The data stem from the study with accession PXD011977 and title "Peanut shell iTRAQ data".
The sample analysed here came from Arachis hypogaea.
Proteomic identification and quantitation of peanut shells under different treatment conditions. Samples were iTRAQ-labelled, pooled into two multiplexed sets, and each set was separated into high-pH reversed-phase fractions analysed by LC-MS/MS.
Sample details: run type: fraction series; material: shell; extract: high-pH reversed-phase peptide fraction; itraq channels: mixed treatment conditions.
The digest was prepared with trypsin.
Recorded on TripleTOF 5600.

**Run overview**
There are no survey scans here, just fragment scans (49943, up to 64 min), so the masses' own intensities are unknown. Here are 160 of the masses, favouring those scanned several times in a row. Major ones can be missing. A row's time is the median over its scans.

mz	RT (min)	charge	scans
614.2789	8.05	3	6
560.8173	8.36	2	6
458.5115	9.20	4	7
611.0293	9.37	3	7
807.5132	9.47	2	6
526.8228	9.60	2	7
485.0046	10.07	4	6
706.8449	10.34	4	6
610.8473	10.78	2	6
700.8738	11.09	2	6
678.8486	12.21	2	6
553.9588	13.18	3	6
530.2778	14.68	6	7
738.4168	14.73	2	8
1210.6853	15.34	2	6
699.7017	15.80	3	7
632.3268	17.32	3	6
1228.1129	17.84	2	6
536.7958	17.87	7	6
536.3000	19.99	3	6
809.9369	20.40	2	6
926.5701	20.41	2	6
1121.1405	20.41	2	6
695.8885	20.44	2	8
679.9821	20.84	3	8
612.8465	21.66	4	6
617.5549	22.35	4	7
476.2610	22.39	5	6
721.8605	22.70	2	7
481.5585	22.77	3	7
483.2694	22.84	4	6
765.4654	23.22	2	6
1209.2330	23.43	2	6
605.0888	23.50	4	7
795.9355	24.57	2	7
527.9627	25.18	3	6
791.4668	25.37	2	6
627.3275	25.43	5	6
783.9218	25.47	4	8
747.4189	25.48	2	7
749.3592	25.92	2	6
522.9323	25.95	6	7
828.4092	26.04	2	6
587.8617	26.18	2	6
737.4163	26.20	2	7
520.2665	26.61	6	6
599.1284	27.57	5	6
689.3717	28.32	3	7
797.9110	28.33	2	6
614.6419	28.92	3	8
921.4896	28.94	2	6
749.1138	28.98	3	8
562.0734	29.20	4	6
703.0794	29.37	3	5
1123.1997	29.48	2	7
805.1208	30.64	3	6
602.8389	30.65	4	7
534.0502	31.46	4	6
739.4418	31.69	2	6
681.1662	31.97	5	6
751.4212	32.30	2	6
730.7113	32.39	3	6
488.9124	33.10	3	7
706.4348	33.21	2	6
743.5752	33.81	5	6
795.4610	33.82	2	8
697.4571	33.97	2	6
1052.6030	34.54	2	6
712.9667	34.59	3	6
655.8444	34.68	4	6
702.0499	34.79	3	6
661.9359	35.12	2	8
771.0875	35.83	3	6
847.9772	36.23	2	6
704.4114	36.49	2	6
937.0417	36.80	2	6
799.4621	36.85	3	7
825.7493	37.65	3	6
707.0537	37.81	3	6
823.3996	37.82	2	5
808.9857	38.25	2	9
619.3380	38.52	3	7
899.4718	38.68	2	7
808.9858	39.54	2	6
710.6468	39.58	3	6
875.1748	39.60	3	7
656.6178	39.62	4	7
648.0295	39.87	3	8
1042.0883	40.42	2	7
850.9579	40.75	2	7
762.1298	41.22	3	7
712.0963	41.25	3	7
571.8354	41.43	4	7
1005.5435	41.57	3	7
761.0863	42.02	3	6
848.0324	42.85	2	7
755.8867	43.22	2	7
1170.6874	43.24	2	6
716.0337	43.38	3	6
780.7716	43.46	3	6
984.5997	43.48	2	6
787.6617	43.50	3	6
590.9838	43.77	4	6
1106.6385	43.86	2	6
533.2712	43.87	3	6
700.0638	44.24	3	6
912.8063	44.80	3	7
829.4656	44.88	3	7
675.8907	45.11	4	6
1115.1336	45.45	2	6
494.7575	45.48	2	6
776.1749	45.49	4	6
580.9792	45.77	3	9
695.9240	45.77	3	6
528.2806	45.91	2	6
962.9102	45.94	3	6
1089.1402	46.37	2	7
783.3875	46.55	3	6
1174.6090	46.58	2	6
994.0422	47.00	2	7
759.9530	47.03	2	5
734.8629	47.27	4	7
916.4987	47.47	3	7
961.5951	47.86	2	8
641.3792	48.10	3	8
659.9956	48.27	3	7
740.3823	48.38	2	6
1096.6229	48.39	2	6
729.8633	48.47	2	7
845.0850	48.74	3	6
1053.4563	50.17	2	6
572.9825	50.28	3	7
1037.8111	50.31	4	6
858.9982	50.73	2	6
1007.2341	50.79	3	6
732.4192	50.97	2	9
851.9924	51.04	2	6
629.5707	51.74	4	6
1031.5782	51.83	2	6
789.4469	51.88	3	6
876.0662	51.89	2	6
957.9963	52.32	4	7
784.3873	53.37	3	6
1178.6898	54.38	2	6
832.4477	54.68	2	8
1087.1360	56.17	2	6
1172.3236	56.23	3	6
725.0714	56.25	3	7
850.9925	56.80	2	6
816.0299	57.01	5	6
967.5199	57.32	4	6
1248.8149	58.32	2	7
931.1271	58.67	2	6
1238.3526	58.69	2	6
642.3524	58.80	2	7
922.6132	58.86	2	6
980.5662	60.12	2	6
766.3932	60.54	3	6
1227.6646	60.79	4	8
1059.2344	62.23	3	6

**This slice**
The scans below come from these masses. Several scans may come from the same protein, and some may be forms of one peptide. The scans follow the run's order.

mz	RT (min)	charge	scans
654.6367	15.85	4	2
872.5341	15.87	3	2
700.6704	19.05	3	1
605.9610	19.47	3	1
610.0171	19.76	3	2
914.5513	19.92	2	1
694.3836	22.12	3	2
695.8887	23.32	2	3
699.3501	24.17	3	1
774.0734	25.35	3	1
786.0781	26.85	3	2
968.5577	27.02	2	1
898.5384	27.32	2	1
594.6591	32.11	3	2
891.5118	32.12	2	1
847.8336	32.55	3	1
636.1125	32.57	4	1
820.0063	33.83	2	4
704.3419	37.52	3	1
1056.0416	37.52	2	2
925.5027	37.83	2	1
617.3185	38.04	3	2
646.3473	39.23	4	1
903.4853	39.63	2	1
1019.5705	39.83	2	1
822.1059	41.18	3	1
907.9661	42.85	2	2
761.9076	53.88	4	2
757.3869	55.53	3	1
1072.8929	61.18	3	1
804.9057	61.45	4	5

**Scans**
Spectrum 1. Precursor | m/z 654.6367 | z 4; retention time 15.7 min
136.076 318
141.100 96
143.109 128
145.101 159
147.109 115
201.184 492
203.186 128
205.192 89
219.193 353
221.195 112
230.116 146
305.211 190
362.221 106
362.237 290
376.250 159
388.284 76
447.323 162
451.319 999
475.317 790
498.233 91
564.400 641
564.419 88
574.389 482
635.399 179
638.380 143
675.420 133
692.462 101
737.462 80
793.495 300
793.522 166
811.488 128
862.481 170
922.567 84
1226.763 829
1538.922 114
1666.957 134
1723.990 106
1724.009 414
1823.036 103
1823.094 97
Ion assignments:
451.319  y1 +K[iTRAQ8plex]
564.400  y2 +L
692.462  y3 +Q
793.522  y4 +T
362.237  b1 +[iTRAQ8plex]-G
475.317  b2 +I
574.389  b3 +V
737.462  b4 +Y
1226.763  b6 +GK[iTRAQ8plex]
1538.922  b9 +PTN
1666.957  b10 +Q
1723.990  b11 +G
1823.036  b12 +V
447.323  a2
498.233  internal-PTNQG
136.076  imm Y
305.211  whole tag
Potential peptides:
  [iTRAQ8plex]-GIVYGK[iTRAQ8plex]PTNQGVTQLK[iTRAQ8plex] (prob. 0.99)

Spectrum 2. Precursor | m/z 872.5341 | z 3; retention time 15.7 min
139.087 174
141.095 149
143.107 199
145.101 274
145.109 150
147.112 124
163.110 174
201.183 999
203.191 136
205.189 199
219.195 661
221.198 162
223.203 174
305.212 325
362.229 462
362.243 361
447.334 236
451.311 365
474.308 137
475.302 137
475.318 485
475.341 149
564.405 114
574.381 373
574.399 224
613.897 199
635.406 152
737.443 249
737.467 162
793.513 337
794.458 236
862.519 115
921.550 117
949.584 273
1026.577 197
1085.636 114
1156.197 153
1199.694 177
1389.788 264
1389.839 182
Same neutral mass as scan 1, in a different charge state and at about the same time. The peaks in common include that scan's b1, b2, b3, y1, y2 and y4.
Ion assignments:
451.311  y1 +K[iTRAQ8plex]
564.405  y2 +L
793.513  y4 +TQ
949.584  y6 +GV
475.302  y6(2+)
1389.788  y10
362.229  b1 +[iTRAQ8plex]-G
475.318  b2 +I
574.381  b3 +V
737.443  b4 +Y
794.458  b5 +G
613.897  b6(2+) +K[iTRAQ8plex]
1026.577  b14(2+)
305.212  whole tag
Potential peptides:
  [iTRAQ8plex]-GIVYGK[iTRAQ8plex]PTNQGVTQLK[iTRAQ8plex] (prob. 0.99)

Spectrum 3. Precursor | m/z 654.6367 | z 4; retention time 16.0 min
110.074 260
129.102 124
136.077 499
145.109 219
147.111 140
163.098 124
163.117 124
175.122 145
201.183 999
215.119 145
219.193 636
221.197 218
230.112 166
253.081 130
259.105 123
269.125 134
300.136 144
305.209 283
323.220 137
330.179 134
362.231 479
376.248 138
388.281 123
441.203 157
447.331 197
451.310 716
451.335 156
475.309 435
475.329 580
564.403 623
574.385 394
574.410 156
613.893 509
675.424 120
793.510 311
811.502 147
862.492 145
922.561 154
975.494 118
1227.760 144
The same precursor as scan 1 and at about the same time. Shared peaks include scan 1's b1, b2, b3, y1, y2 and y4.
Ion assignments:
451.310  y1 +K[iTRAQ8plex]
564.403  y2 +L
793.510  y4 +TQ
362.231  b1 +[iTRAQ8plex]-G
475.309  b2 +I
574.385  b3 +V
613.893  b6(2+) +YGK[iTRAQ8plex]
862.492  b11(2+)
675.424  y3-17
447.331  a2
230.112  internal-TQ
136.077  imm Y
305.209  whole tag
Potential peptides:
  [iTRAQ8plex]-GIVYGK[iTRAQ8plex]PTNQGVTQLK[iTRAQ8plex] (prob. 0.99)

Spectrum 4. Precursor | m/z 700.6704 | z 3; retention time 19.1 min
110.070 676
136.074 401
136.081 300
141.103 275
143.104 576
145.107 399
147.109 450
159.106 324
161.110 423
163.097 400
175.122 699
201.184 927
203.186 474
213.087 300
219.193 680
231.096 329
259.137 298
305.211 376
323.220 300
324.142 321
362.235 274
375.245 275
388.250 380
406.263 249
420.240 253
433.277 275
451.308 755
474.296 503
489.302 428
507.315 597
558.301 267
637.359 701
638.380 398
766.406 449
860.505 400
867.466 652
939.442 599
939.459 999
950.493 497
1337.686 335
Ion assignments:
175.122  y1 +R
474.296  y4 +VVT
637.359  y5 +Y
766.406  y6 +E
867.466  y7 +T
406.263  b1 +[iTRAQ8plex]-T
507.315  b2 +T
939.459  b6
259.137  y2-17
950.493  y8-64
489.302  b2-18
136.074  imm Y
305.211  whole tag
Potential peptides:
  [iTRAQ8plex]-TTSETDFM[Oxidation]TEYVVTR (prob. 0.99)

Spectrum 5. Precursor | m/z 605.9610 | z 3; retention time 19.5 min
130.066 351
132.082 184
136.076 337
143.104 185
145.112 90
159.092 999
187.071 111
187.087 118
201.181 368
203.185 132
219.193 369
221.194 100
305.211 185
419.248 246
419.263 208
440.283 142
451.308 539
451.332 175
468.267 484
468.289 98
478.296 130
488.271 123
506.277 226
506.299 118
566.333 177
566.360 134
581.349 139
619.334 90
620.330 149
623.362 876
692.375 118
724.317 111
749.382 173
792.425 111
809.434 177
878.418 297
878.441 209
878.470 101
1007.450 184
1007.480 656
Ion assignments:
623.362  y3 +GDK[iTRAQ8plex]
809.434  y4 +W
419.263  b1 +[iTRAQ8plex]-N
506.299  b2 +S
692.375  b3 +W
749.382  b4 +G
878.441  b5 +E
1007.480  b6 +E
792.425  y4-17
488.271  b2-18
478.296  a2
159.092  imm W
Potential peptides:
  [iTRAQ8plex]-NSWGEEWGDK[iTRAQ8plex] (prob. 0.99)

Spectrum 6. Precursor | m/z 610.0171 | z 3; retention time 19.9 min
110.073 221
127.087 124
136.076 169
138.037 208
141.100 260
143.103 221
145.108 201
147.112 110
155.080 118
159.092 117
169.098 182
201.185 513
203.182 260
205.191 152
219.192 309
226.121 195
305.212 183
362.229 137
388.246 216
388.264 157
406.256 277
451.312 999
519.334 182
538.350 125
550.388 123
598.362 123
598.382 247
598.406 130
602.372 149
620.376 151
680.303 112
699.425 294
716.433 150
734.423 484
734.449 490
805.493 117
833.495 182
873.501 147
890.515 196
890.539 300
Ion assignments:
451.312  y1 +K[iTRAQ8plex]
598.382  y2 +F
699.425  y3 +T
406.256  b1 +[iTRAQ8plex]-T
519.334  b2 +L
620.376  b3 +T
734.423  b4 +N
833.495  b5 +V
890.515  b6 +G
602.372  b3-18
805.493  a5
Potential peptides:
  [iTRAQ8plex]-TLTNVGPAATFK[iTRAQ8plex] (prob. 0.99)

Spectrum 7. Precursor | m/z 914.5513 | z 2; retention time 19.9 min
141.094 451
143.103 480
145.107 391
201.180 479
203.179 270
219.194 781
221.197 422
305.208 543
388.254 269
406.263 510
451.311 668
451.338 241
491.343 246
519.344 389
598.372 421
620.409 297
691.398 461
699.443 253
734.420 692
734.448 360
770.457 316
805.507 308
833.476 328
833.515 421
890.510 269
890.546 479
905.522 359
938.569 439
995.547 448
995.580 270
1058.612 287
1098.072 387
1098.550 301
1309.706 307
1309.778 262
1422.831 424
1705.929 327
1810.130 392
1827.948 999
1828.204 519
The same neutral mass as scan 6, at another charge and at about the same time. The peaks in common include that scan's b1, b2, b6 and y1.
Ion assignments:
451.311  y1 +K[iTRAQ8plex]
699.443  y3 +TF
770.457  y4 +A
938.569  y6 +PA
995.580  y7 +G
1422.831  y11
406.263  b1 +[iTRAQ8plex]-T
519.344  b2 +L
734.448  b4 +TN
833.515  b5 +V
890.510  b6 +G
1058.612  b8 +PA
491.343  a2
805.507  a5
905.522  precursor-18(2+)
Potential peptides:
  [iTRAQ8plex]-TLTNVGPAATFK[iTRAQ8plex] (prob. 0.99)

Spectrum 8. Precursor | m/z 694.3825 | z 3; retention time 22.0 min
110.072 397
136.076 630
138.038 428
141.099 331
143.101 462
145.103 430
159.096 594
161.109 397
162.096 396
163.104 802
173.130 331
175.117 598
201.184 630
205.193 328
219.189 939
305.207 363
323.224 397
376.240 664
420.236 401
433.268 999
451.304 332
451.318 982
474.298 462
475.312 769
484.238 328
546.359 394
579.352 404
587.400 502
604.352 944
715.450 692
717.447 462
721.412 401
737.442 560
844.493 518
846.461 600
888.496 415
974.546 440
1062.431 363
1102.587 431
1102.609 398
Ion assignments:
451.318  y1 +K[iTRAQ8plex]
737.442  y4 +SAQ
475.312  b2 +[iTRAQ8plex]-AV
604.352  b3 +E
717.447  b4 +L
974.546  b6 +EQ
1102.609  b8 +AG
Potential peptides:
  [iTRAQ8plex]-AVELEQAGIESAQK[iTRAQ8plex] (prob. 0.99)

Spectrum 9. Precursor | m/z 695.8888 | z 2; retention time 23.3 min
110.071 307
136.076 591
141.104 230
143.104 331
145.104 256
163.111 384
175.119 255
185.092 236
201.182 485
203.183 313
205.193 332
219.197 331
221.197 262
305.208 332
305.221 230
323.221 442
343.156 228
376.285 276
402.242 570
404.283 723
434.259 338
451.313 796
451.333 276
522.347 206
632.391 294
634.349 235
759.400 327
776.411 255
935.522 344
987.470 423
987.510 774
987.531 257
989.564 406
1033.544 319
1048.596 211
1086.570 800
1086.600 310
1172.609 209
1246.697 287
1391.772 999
Ion assignments:
175.119  y1 +R
402.242  y3 +IN
759.400  y6 +LED
987.510  y8 +VE
404.283  b1 +[iTRAQ8plex]-V
632.391  b3 +VE
376.285  a1
Potential peptides:
  [iTRAQ8plex]-VVELEDINR (prob. 0.90)

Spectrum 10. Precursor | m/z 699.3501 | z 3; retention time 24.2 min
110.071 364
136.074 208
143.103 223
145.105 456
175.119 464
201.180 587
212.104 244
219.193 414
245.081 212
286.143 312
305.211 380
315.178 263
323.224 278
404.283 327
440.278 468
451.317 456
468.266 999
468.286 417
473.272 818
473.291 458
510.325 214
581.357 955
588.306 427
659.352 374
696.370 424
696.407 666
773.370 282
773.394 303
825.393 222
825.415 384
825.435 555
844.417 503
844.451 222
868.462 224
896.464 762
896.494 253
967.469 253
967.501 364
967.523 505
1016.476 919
Ion assignments:
175.119  y1 +R
473.291  y4 +AIN
588.306  y5 +D
659.352  y6 +A
773.394  y7 +N
844.417  y8 +A
1016.476  y10 +GD
581.357  b2 +[iTRAQ8plex]-YL
825.435  b4 +N[Deamidated]E
896.464  b5 +A
967.501  b6 +A
286.143  y5-17(2+)
440.278  a1
136.074  imm Y
305.211  whole tag
Potential peptides:
  [iTRAQ8plex]-YLN[Deamidated]EAALGDANADAINR (prob. 0.95)

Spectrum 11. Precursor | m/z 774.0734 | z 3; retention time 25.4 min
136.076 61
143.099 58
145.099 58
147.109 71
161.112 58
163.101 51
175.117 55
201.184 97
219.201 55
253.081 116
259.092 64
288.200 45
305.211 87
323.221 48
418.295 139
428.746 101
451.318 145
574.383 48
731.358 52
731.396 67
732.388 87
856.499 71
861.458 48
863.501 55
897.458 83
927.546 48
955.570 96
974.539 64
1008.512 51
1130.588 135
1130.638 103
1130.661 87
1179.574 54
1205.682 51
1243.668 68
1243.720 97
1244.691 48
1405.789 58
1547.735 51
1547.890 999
Ion assignments:
175.117  y1 +R
1179.574  y11
856.499  b5
428.746  b5(2+)
955.570  b6 +V
305.211  whole tag
Potential peptides:
  [iTRAQ8plex]-HVSIDVVSTAFEGQSAVNR (prob. 0.60)

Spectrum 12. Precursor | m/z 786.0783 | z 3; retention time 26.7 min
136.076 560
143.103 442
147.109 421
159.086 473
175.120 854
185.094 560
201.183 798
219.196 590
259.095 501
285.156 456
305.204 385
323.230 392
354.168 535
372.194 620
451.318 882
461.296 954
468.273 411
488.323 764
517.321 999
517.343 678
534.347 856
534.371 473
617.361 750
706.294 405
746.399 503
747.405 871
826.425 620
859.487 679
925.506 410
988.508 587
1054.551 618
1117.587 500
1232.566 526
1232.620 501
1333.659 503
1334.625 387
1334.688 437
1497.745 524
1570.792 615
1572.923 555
Ion assignments:
175.120  y1 +R
488.323  y4 +LTV
617.361  y5 +E
746.399  y6 +E
859.487  y7 +I
1117.587  y9 +EE
1232.620  y10 +D
1333.659  y11 +T
534.347  b2 +TK[iTRAQ8plex]
1497.745  b11
517.321  b2-17
Potential peptides:
  TK[iTRAQ8plex]PSASFTDEEIEELTVR (prob. 0.99)

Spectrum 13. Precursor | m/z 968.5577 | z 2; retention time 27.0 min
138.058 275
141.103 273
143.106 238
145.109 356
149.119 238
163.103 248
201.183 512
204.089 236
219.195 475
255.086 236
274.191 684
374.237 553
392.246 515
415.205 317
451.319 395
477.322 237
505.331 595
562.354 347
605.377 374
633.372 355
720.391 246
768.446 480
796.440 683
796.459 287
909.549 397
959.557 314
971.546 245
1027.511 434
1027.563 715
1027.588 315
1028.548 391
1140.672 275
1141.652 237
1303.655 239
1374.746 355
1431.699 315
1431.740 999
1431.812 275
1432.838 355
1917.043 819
Ion assignments:
274.191  y2 +VR
1027.563  y11
1374.746  y14 +AYI
1431.740  y15 +G
392.246  b1 +[iTRAQ8plex]-S
505.331  b2 +I
562.354  b3 +G
796.459  b5 +AY
909.549  b6 +I
959.557  precursor-18(2+)
Potential peptides:
  [iTRAQ8plex]-SIGAYIGPAGGSVVEVR (prob. 0.90)

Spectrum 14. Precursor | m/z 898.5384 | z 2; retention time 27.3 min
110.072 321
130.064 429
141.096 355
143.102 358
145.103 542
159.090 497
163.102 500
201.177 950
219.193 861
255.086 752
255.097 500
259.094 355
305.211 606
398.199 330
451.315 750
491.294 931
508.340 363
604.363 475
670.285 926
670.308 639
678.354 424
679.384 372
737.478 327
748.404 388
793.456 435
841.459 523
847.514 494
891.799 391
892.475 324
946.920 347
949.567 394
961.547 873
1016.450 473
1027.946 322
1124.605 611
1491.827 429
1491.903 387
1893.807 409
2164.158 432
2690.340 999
Ion assignments:
451.315  y1 +K[iTRAQ8plex]
508.340  y2 +G
793.456  y5 +EGV
949.567  y7 +GV
491.294  b1 +[iTRAQ8plex]-W
847.514  b5
159.090  imm W
305.211  whole tag
Potential peptides:
  [iTRAQ8plex]-WISGVGVEGVGK[iTRAQ8plex] (prob. 0.90)

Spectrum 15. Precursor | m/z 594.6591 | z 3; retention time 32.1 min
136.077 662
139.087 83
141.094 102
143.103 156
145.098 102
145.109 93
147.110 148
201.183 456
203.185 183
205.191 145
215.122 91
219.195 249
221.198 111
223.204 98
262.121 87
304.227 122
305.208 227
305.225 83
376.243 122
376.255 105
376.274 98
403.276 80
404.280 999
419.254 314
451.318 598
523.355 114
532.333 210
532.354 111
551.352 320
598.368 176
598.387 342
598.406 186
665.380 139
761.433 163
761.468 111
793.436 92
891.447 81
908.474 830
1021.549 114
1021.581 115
Ion assignments:
451.318  y1 +K[iTRAQ8plex]
598.387  y2 +F
404.280  b1 +[iTRAQ8plex]-V
551.352  b2 +F
665.380  b3 +N
793.436  b4 +Q
908.474  b5 +D
1021.549  b6 +L
891.447  b5-17
523.355  a2
136.077  imm Y
Potential peptides:
  [iTRAQ8plex]-VFNQDLYFK[iTRAQ8plex] (prob. 0.99)

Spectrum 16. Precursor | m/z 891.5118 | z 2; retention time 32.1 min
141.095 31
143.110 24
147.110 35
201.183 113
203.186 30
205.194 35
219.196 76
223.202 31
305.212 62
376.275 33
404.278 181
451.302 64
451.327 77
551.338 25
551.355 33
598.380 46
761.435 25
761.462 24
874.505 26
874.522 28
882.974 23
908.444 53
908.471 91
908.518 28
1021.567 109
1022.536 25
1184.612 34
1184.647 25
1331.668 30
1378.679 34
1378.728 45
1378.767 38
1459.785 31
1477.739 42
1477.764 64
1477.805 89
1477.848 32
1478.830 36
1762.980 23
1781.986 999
The same neutral mass as scan 15, in a different charge state and at about the same time. Shared peaks include that scan's b1, b2, b5, b6, y1 and y2.
Ion assignments:
451.327  y1 +K[iTRAQ8plex]
598.380  y2 +F
761.462  y3 +Y
874.522  y4 +L
1378.728  y8
404.278  b1 +[iTRAQ8plex]-V
551.355  b2 +F
908.471  b5 +NQD
1021.567  b6 +L
1184.612  b7 +Y
1331.668  b8 +F
882.974  precursor-17(2+)
1781.986  precursor
305.212  whole tag
Potential peptides:
  [iTRAQ8plex]-VFNQDLYFK[iTRAQ8plex] (prob. 0.99)

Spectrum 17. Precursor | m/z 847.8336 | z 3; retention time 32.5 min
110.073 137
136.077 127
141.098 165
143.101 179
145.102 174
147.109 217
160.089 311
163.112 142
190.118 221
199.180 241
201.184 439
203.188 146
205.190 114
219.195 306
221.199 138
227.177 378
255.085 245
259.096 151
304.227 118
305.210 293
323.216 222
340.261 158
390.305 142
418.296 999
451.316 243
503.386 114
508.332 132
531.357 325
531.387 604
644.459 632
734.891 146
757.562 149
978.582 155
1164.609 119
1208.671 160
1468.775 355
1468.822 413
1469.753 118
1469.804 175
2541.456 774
Ion assignments:
451.316  y1 +K[iTRAQ8plex]
978.582  y5
1208.671  y7 +TE
1468.775  y9 +PY
734.891  y9(2+)
418.296  b1 +[iTRAQ8plex]-L
531.387  b2 +L
644.459  b3 +I
757.562  b4 +I
390.305  a1
503.386  a2
2541.456  precursor
136.077  imm Y
305.210  whole tag
Potential peptides:
  [iTRAQ8plex]-LLIISTQPYTEEEIRK[iTRAQ8plex] (prob. 0.99)

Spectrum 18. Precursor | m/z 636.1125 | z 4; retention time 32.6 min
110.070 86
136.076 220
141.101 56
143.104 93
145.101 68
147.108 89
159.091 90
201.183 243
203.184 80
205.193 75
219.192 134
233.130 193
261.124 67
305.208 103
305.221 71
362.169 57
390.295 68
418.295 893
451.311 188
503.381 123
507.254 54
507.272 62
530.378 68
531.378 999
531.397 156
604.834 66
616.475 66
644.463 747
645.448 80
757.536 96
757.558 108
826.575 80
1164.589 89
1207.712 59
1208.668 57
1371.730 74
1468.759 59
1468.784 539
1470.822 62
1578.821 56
Same neutral mass as scan 17, at another charge and at about the same time. The peaks in common include scan 17's b1, b2, b3, b4, y1, y7 and y9.
Ion assignments:
451.311  y1 +K[iTRAQ8plex]
1208.668  y7
604.834  y7(2+)
1371.730  y8 +Y
1468.784  y9 +P
418.295  b1 +[iTRAQ8plex]-L
531.378  b2 +L
644.463  b3 +I
757.558  b4 +I
1578.821  y10-18
826.575  b5-18
390.295  a1
503.381  a2
616.475  a3
362.169  internal-PYT
136.076  imm Y
305.208  whole tag
Potential peptides:
  [iTRAQ8plex]-LLIISTQPYTEEEIRK[iTRAQ8plex] (prob. 0.99)

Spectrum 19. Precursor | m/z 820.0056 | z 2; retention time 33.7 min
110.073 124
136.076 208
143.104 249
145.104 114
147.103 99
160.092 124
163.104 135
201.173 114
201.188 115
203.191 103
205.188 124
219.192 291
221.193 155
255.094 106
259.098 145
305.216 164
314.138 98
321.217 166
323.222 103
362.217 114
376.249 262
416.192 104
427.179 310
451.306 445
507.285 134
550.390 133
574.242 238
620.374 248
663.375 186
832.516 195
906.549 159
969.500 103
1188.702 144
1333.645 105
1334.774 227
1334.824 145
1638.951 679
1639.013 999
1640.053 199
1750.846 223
Ion assignments:
550.390  y2 +VK[iTRAQ8plex]
906.549  y5 +VEQ
376.249  b1 +[iTRAQ8plex]-A
507.285  b2 +M
620.374  b3 +L
832.516  b5 +LV
1188.702  b8 +EQV
1639.013  precursor
Potential peptides:
  [iTRAQ8plex]-AMLLVEQVK[iTRAQ8plex] (prob. 0.99)

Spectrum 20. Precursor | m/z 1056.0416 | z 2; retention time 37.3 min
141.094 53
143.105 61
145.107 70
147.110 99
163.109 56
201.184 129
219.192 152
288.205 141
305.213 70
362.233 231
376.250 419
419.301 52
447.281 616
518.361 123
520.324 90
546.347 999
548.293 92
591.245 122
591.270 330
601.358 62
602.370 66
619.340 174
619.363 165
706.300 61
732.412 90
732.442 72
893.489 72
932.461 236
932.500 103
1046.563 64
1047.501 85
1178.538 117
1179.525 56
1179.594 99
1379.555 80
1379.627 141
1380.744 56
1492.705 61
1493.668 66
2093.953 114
Ion assignments:
591.270  y4
706.300  y5 +D
932.461  y7 +LI
1047.501  y8 +D
1178.538  y9 +M
1379.627  y11 +SN
1492.705  y12 +L
362.233  b1 +[iTRAQ8plex]-G
619.363  b3 +WA
732.442  b4 +L
1179.594  b8
1046.563  b7-18
520.324  a2
305.213  whole tag
Potential peptides:
  [iTRAQ8plex]-GWALSNMDLIDQC[Carbamidomethyl]QR (prob. 0.99)

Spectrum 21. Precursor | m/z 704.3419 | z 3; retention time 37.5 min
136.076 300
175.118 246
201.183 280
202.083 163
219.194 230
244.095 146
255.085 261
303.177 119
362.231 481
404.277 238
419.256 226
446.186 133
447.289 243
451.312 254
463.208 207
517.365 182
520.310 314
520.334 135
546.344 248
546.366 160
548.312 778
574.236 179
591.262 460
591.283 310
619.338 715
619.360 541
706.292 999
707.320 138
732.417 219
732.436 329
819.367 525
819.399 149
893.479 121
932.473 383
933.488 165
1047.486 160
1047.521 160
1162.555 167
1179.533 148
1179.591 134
The same neutral mass as scan 20, in a different charge state and at about the same time. Recurring here: scan 20's b1, b3, b4, b8, y4, y5, y7 and y8.
Ion assignments:
175.118  y1 +R
303.177  y2 +Q
463.208  y3 +C[Carbamidomethyl]
591.262  y4 +Q
706.292  y5 +D
819.367  y6 +I
932.473  y7 +L
1047.486  y8 +D
362.231  b1 +[iTRAQ8plex]-G
548.312  b2 +W
619.360  b3 +A
732.436  b4 +L
1179.591  b8
446.186  y3-17
574.236  y4-17
1047.521  b7-17
1162.555  b8-17
520.310  a2
202.083  internal-SN
Potential peptides:
  [iTRAQ8plex]-GWALSNMDLIDQC[Carbamidomethyl]QR (prob. 0.99)

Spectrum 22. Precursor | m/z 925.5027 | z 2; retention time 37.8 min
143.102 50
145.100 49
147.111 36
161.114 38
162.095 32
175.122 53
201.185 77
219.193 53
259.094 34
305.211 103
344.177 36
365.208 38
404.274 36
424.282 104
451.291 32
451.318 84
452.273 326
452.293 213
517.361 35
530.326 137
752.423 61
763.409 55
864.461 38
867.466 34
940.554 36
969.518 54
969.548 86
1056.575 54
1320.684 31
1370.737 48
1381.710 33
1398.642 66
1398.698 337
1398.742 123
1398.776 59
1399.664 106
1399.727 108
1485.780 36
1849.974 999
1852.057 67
Ion assignments:
530.326  y4
969.548  y9
1056.575  y10 +S
1398.698  y13 +PNM
452.273  b1 +[iTRAQ8plex]-F
424.282  a1
1849.974  precursor
305.211  whole tag
Potential peptides:
  [iTRAQ8plex]-FPNMSPGAVDLLER (prob. 0.90)

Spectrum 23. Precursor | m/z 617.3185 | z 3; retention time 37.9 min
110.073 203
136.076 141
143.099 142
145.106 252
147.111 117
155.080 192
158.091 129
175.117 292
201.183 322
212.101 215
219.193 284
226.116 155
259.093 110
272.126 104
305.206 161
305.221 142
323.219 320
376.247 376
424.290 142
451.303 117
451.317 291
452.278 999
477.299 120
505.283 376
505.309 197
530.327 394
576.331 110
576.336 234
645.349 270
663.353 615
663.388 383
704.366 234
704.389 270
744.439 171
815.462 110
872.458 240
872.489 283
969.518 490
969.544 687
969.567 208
Same neutral mass as scan 22, in a different charge state and at about the same time. Recurring here: scan 22's b1, y4 and y9.
Ion assignments:
175.117  y1 +R
530.327  y4 +LLE
645.349  y5 +D
744.439  y6 +V
815.462  y7 +A
872.489  y8 +G
969.544  y9 +P
452.278  b1 +[iTRAQ8plex]-F
663.388  b3 +PN
158.091  y1-17
424.290  a1
Potential peptides:
  [iTRAQ8plex]-FPNMSPGAVDLLER (prob. 0.99)

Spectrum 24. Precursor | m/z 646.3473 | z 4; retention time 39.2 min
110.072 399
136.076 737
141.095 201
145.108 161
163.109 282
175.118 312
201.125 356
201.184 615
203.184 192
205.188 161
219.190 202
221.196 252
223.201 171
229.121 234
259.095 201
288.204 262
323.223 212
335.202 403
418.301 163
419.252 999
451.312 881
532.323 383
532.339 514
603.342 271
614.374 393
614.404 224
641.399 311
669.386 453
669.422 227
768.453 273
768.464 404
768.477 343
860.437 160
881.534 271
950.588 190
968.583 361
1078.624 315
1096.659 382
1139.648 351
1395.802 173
Ion assignments:
451.312  y1 +K[iTRAQ8plex]
614.374  y2 +Y
860.437  y4 +DM
419.252  b1 +[iTRAQ8plex]-N
532.339  b2 +L
669.386  b3 +H
335.202  b3(2+)
768.464  b4 +V
881.534  b5 +L
968.583  b6 +S
1096.659  b7 +Q
1395.802  b10 +IEG
950.588  b6-18
1078.624  b7-18
641.399  a3
110.072  imm H
136.076  imm Y
Potential peptides:
  [iTRAQ8plex]-NLHVLSQIEGVDLDMYK[iTRAQ8plex] (prob. 0.99)

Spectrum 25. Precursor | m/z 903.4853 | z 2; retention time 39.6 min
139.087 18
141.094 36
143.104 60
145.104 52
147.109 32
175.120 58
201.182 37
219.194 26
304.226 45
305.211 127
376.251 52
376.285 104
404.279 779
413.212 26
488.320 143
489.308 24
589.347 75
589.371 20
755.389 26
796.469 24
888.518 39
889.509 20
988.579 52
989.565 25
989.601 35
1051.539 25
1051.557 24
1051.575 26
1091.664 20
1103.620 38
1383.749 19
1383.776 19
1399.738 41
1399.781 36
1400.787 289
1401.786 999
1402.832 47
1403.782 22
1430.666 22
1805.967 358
Ion assignments:
175.120  y1 +R
589.347  y5
1051.557  y9
376.251  b1 +[iTRAQ8plex]-A
755.389  b4 +YTD
305.211  whole tag
Potential peptides:
  [iTRAQ8plex]-AYTDYALDMGLIR (prob. 0.90)

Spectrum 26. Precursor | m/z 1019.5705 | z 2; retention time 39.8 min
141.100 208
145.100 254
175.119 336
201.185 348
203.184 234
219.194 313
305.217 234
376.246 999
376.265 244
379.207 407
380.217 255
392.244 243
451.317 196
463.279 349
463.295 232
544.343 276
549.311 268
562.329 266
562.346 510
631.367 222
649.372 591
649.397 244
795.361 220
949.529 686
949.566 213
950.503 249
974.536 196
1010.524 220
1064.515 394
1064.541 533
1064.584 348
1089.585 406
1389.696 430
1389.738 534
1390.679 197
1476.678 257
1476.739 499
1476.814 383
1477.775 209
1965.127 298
Ion assignments:
175.119  y1 +R
949.529  y9
1064.541  y10 +D
1389.738  y13 +PLD
1476.739  y14 +S
376.246  b1 +[iTRAQ8plex]-A
463.279  b2 +S
562.346  b3 +V
649.372  b4 +S
974.536  b7 +PLD
1089.585  b8 +D
544.343  b3-18
631.367  b4-18
1010.524  precursor-18(2+)
Potential peptides:
  [iTRAQ8plex]-ASVSPLDDLSSLSLSSR (prob. 0.90)

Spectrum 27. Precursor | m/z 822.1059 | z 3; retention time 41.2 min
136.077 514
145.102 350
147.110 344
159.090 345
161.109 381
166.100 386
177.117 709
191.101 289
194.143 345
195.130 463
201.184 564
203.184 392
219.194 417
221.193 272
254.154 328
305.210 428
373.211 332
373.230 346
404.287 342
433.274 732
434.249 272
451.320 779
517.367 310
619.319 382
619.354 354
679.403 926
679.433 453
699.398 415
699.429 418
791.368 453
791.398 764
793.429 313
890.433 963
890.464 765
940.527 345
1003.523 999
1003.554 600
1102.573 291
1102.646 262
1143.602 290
Ion assignments:
451.320  y1 +K[iTRAQ8plex]
679.403  y3 +PM
940.527  y5 +FN
433.274  b1 +[iTRAQ8plex]-Q
791.398  b5
890.464  b6 +V
1003.523  b7 +L
Potential peptides:
  [iTRAQ8plex]-QAN[Deamidated]GDVLVFTSSFNPMK[iTRAQ8plex] (prob. 0.70)

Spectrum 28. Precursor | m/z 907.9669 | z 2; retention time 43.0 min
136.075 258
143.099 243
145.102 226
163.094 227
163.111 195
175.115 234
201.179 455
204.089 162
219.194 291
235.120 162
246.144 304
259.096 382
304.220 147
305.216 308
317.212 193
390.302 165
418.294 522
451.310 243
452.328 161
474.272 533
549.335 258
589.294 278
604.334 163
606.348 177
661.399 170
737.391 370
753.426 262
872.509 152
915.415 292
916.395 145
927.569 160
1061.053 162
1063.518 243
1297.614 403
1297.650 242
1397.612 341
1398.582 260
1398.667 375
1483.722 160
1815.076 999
Ion assignments:
589.294  y5
915.415  y8 +PND
1397.612  y12
418.294  b1 +[iTRAQ8plex]-L
549.335  b2 +M
753.426  b4 +GF
390.302  a1
Potential peptides:
  [iTRAQ8plex]-LMGFFPNDDEVAR (prob. 0.99)

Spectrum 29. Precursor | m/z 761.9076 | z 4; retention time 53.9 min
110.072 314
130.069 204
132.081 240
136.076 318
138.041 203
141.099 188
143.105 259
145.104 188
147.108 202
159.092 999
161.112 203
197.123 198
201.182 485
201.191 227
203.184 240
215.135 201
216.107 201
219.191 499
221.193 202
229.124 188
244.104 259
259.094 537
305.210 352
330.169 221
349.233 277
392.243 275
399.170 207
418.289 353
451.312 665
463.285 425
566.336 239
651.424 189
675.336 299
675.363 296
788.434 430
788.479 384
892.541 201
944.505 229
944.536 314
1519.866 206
Ion assignments:
451.312  y1 +K[iTRAQ8plex]
892.541  y5
392.243  b1 +[iTRAQ8plex]-S
463.285  b2 +A
675.363  b4 +PD
788.434  b5 +L
944.536  b7 +VG
330.169  internal-LSE
110.072  imm H
159.092  imm W
Potential peptides:
  [iTRAQ8plex]-SAPDLVGWLSELNEAHEQLEAK[iTRAQ8plex] (prob. 0.90)

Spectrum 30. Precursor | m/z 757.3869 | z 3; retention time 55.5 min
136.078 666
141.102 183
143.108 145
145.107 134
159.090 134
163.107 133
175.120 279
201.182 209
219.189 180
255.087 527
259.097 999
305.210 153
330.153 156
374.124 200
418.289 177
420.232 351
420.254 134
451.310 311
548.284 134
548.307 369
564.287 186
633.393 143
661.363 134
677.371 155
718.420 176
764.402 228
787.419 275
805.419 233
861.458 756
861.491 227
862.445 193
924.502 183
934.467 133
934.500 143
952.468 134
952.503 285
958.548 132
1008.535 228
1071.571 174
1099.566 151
Ion assignments:
175.120  y1 +R
564.287  y4 +NFQ
677.371  y5 +L
764.402  y6 +S
861.458  y7 +P
1008.535  y8 +F
420.232  b1 +[iTRAQ8plex]-D
548.307  b2 +Q
952.503  b6
1099.566  b7 +F
787.419  b5-18
934.500  b6-18
633.393  a3
924.502  a6
1071.571  a7
136.078  imm Y
305.210  whole tag
Potential peptides:
  [iTRAQ8plex]-DQIGSFFYFPSLNFQR (prob. 0.99)

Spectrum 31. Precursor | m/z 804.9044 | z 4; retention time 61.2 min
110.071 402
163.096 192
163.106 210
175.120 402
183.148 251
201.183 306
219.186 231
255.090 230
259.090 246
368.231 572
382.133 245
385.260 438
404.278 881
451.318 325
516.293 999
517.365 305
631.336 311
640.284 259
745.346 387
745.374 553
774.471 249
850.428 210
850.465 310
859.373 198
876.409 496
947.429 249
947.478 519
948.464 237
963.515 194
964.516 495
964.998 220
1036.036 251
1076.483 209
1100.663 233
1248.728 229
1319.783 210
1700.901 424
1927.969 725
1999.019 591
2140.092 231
Ion assignments:
175.120  y1 +R
385.260  y3 +PI
516.293  y4 +M
745.374  y6 +ND
876.409  y7 +M
947.429  y8 +A
1076.483  y9 +E
404.278  b1 +[iTRAQ8plex]-V
517.365  b2 +L
774.471  b4 +EQ
1100.663  b7 +LNV
850.465  b12(2+)
1927.969  b14 +ID
964.516  b14(2+)
1999.019  b15 +A
368.231  y3-17
859.373  y7-17
382.133  internal-HED
110.071  imm H
Potential peptides:
  [iTRAQ8plex]-VLEQLNVFAHEDIDAAAEAMNDMPIR (prob. 0.99)

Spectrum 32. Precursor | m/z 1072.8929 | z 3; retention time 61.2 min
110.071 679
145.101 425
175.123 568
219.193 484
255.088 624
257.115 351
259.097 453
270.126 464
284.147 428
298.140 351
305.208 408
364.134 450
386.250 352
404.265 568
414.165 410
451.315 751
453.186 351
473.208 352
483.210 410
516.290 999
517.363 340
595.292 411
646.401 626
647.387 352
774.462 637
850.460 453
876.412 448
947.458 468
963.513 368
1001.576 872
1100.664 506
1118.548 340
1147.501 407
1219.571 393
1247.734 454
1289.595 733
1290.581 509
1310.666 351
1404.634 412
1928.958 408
The same neutral mass as scan 31, in a different charge state and at about the same time. Shared peaks include that scan's b2, b4, b7, b12(2+), y4 and y7.
Ion assignments:
516.290  y4
876.412  y7 +MND
947.458  y8 +A
1147.501  y10 +AE
1289.595  y12 +AA
1404.634  y13 +D
517.363  b2 +[iTRAQ8plex]-VL
646.401  b3 +E
774.462  b4 +Q
1001.576  b6 +LN
1100.664  b7 +V
1247.734  b8 +F
850.460  b12(2+)
110.071  imm H
Potential peptides:
  [iTRAQ8plex]-VLEQLNVFAHEDIDAAAEAMNDMPIR (prob. 0.99)

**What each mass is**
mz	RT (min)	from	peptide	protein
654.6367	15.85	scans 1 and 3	[iTRAQ8plex]-GIVYGK[iTRAQ8plex]PTNQGVTQLK[iTRAQ8plex]	Ribosomal protein L15 (A0A444Z8Q2)
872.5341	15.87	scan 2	[iTRAQ8plex]-GIVYGK[iTRAQ8plex]PTNQGVTQLK[iTRAQ8plex]	Ribosomal protein L15 (A0A444Z8Q2)
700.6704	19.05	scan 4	[iTRAQ8plex]-TTSETDFM[Oxidation]TEYVVTR	Mitogen-activated protein kinase (A0A444ZMP3)
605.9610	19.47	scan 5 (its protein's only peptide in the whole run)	[iTRAQ8plex]-NSWGEEWGDK[iTRAQ8plex]	Cysteine proteinase (A0A445EPK8) (rests on one peptide)
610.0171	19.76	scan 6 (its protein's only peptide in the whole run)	[iTRAQ8plex]-TLTNVGPAATFK[iTRAQ8plex]	Subtilisin-like protease SBT1.7 (A0A445ETI5) (rests on one peptide)
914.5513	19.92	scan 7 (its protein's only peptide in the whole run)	[iTRAQ8plex]-TLTNVGPAATFK[iTRAQ8plex]	Subtilisin-like protease SBT1.7 (A0A445ETI5) (rests on one peptide)
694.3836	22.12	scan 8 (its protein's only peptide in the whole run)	[iTRAQ8plex]-AVELEQAGIESAQK[iTRAQ8plex]	WEB family protein (A0A445A763) (rests on one peptide)
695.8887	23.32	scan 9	[iTRAQ8plex]-VVELEDINR	RuvB-like helicase (A0A444YFM1)
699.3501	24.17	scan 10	[iTRAQ8plex]-YLN[Deamidated]EAALGDANADAINR	Ribulose bisphosphate carboxylase/oxygenase activase, chloroplastic (A0A445DQJ5)
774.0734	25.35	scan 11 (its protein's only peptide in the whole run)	[iTRAQ8plex]-HVSIDVVSTAFEGQSAVNR (uncertain)	BolA-like protein (A0A445EGT2), if the peptide is right (rests on one peptide)
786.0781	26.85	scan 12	TK[iTRAQ8plex]PSASFTDEEIEELTVR	malate dehydrogenase (A0A445BC02)
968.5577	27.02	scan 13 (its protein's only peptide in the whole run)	[iTRAQ8plex]-SIGAYIGPAGGSVVEVR	L-cysteine desulfhydrase (A0A6B9VA39) (rests on one peptide)
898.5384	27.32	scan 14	[iTRAQ8plex]-WISGVGVEGVGK[iTRAQ8plex]	Ribulose bisphosphate carboxylase/oxygenase activase, chloroplastic (A0A445DQJ5)
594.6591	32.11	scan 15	[iTRAQ8plex]-VFNQDLYFK[iTRAQ8plex]	Pyruvate kinase (A0A445E7K7)
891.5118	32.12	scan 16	[iTRAQ8plex]-VFNQDLYFK[iTRAQ8plex]	Pyruvate kinase (A0A445E7K7)
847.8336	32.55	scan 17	[iTRAQ8plex]-LLIISTQPYTEEEIRK[iTRAQ8plex]	RuvB-like helicase (A0A444YFM1)
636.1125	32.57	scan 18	[iTRAQ8plex]-LLIISTQPYTEEEIRK[iTRAQ8plex]	RuvB-like helicase (A0A444YFM1)
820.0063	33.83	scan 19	[iTRAQ8plex]-AMLLVEQVK[iTRAQ8plex]	Vesicle-fusing ATPase (A0A444ZWR3)
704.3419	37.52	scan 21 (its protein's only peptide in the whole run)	[iTRAQ8plex]-GWALSNMDLIDQC[Carbamidomethyl]QR	Endoplasmic reticulum vesicle transporter C-terminal domain-containing protein (A0A444ZTG5) (rests on one peptide)
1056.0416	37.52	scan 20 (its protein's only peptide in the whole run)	[iTRAQ8plex]-GWALSNMDLIDQC[Carbamidomethyl]QR	Endoplasmic reticulum vesicle transporter C-terminal domain-containing protein (A0A444ZTG5) (rests on one peptide)
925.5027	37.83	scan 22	[iTRAQ8plex]-FPNMSPGAVDLLER	Mitogen-activated protein kinase (A0A444ZMP3)
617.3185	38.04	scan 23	[iTRAQ8plex]-FPNMSPGAVDLLER	Mitogen-activated protein kinase (A0A444ZMP3)
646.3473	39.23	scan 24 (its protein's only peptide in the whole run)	[iTRAQ8plex]-NLHVLSQIEGVDLDMYK[iTRAQ8plex]	Vacuolar protein sorting-associated protein 35 (A0A444WUN3) (rests on one peptide)
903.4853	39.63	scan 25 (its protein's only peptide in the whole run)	[iTRAQ8plex]-AYTDYALDMGLIR	Carboxypeptidase (A0A444XSB2) (rests on one peptide)
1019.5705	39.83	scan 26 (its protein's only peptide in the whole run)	[iTRAQ8plex]-ASVSPLDDLSSLSLSSR	AP-1 complex subunit gamma (A0A445DPF4) (rests on one peptide)
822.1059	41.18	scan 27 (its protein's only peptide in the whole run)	[iTRAQ8plex]-QAN[Deamidated]GDVLVFTSSFNPMK[iTRAQ8plex] (uncertain)	Glutathione reductase (A0A444XR59), if the peptide is right (rests on one peptide)
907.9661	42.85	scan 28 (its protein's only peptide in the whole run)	[iTRAQ8plex]-LMGFFPNDDEVAR	NADH-ubiquinone oxidoreductase 21kDa subunit N-terminal domain-containing protein (A0A444ZD95) (rests on one peptide)
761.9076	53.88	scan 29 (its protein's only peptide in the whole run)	[iTRAQ8plex]-SAPDLVGWLSELNEAHEQLEAK[iTRAQ8plex]	Sas10 C-terminal domain-containing protein (A0A445B7H4) (rests on one peptide)
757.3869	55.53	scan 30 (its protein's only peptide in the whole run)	[iTRAQ8plex]-DQIGSFFYFPSLNFQR	Monocopper oxidase-like protein (A0A445CYA9) (rests on one peptide)
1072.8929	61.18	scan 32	[iTRAQ8plex]-VLEQLNVFAHEDIDAAAEAMNDMPIR	Vesicle-fusing ATPase (A0A444ZWR3)
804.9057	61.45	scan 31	[iTRAQ8plex]-VLEQLNVFAHEDIDAAAEAMNDMPIR	Vesicle-fusing ATPase (A0A444ZWR3)

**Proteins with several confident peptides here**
- Scans 4, 22 and 23: 2 peptides of Mitogen-activated protein kinase (Ahy_A04g018111, A0A444ZMP3). These scans cover residues 192-206 and 294-307 of its 376 residues.
- Scans 9, 17 and 18: 2 peptides of RuvB-like helicase (Ahy_B07g088865, A0A444YFM1). These scans cover residues 351-366 and 417-425 of its 465 residues.
- Scans 10 and 14: 2 peptides of Ribulose bisphosphate carboxylase/oxygenase activase, chloroplastic (Ahy_A03g011375, A0A445DQJ5). These scans cover residues 423-434 and 479-495 of its 503 residues.
- Scans 19, 31 and 32: 2 peptides of Vesicle-fusing ATPase (Ahy_B03g063224, A0A444ZWR3). These scans cover residues 524-532 and 681-706 of its 748 residues.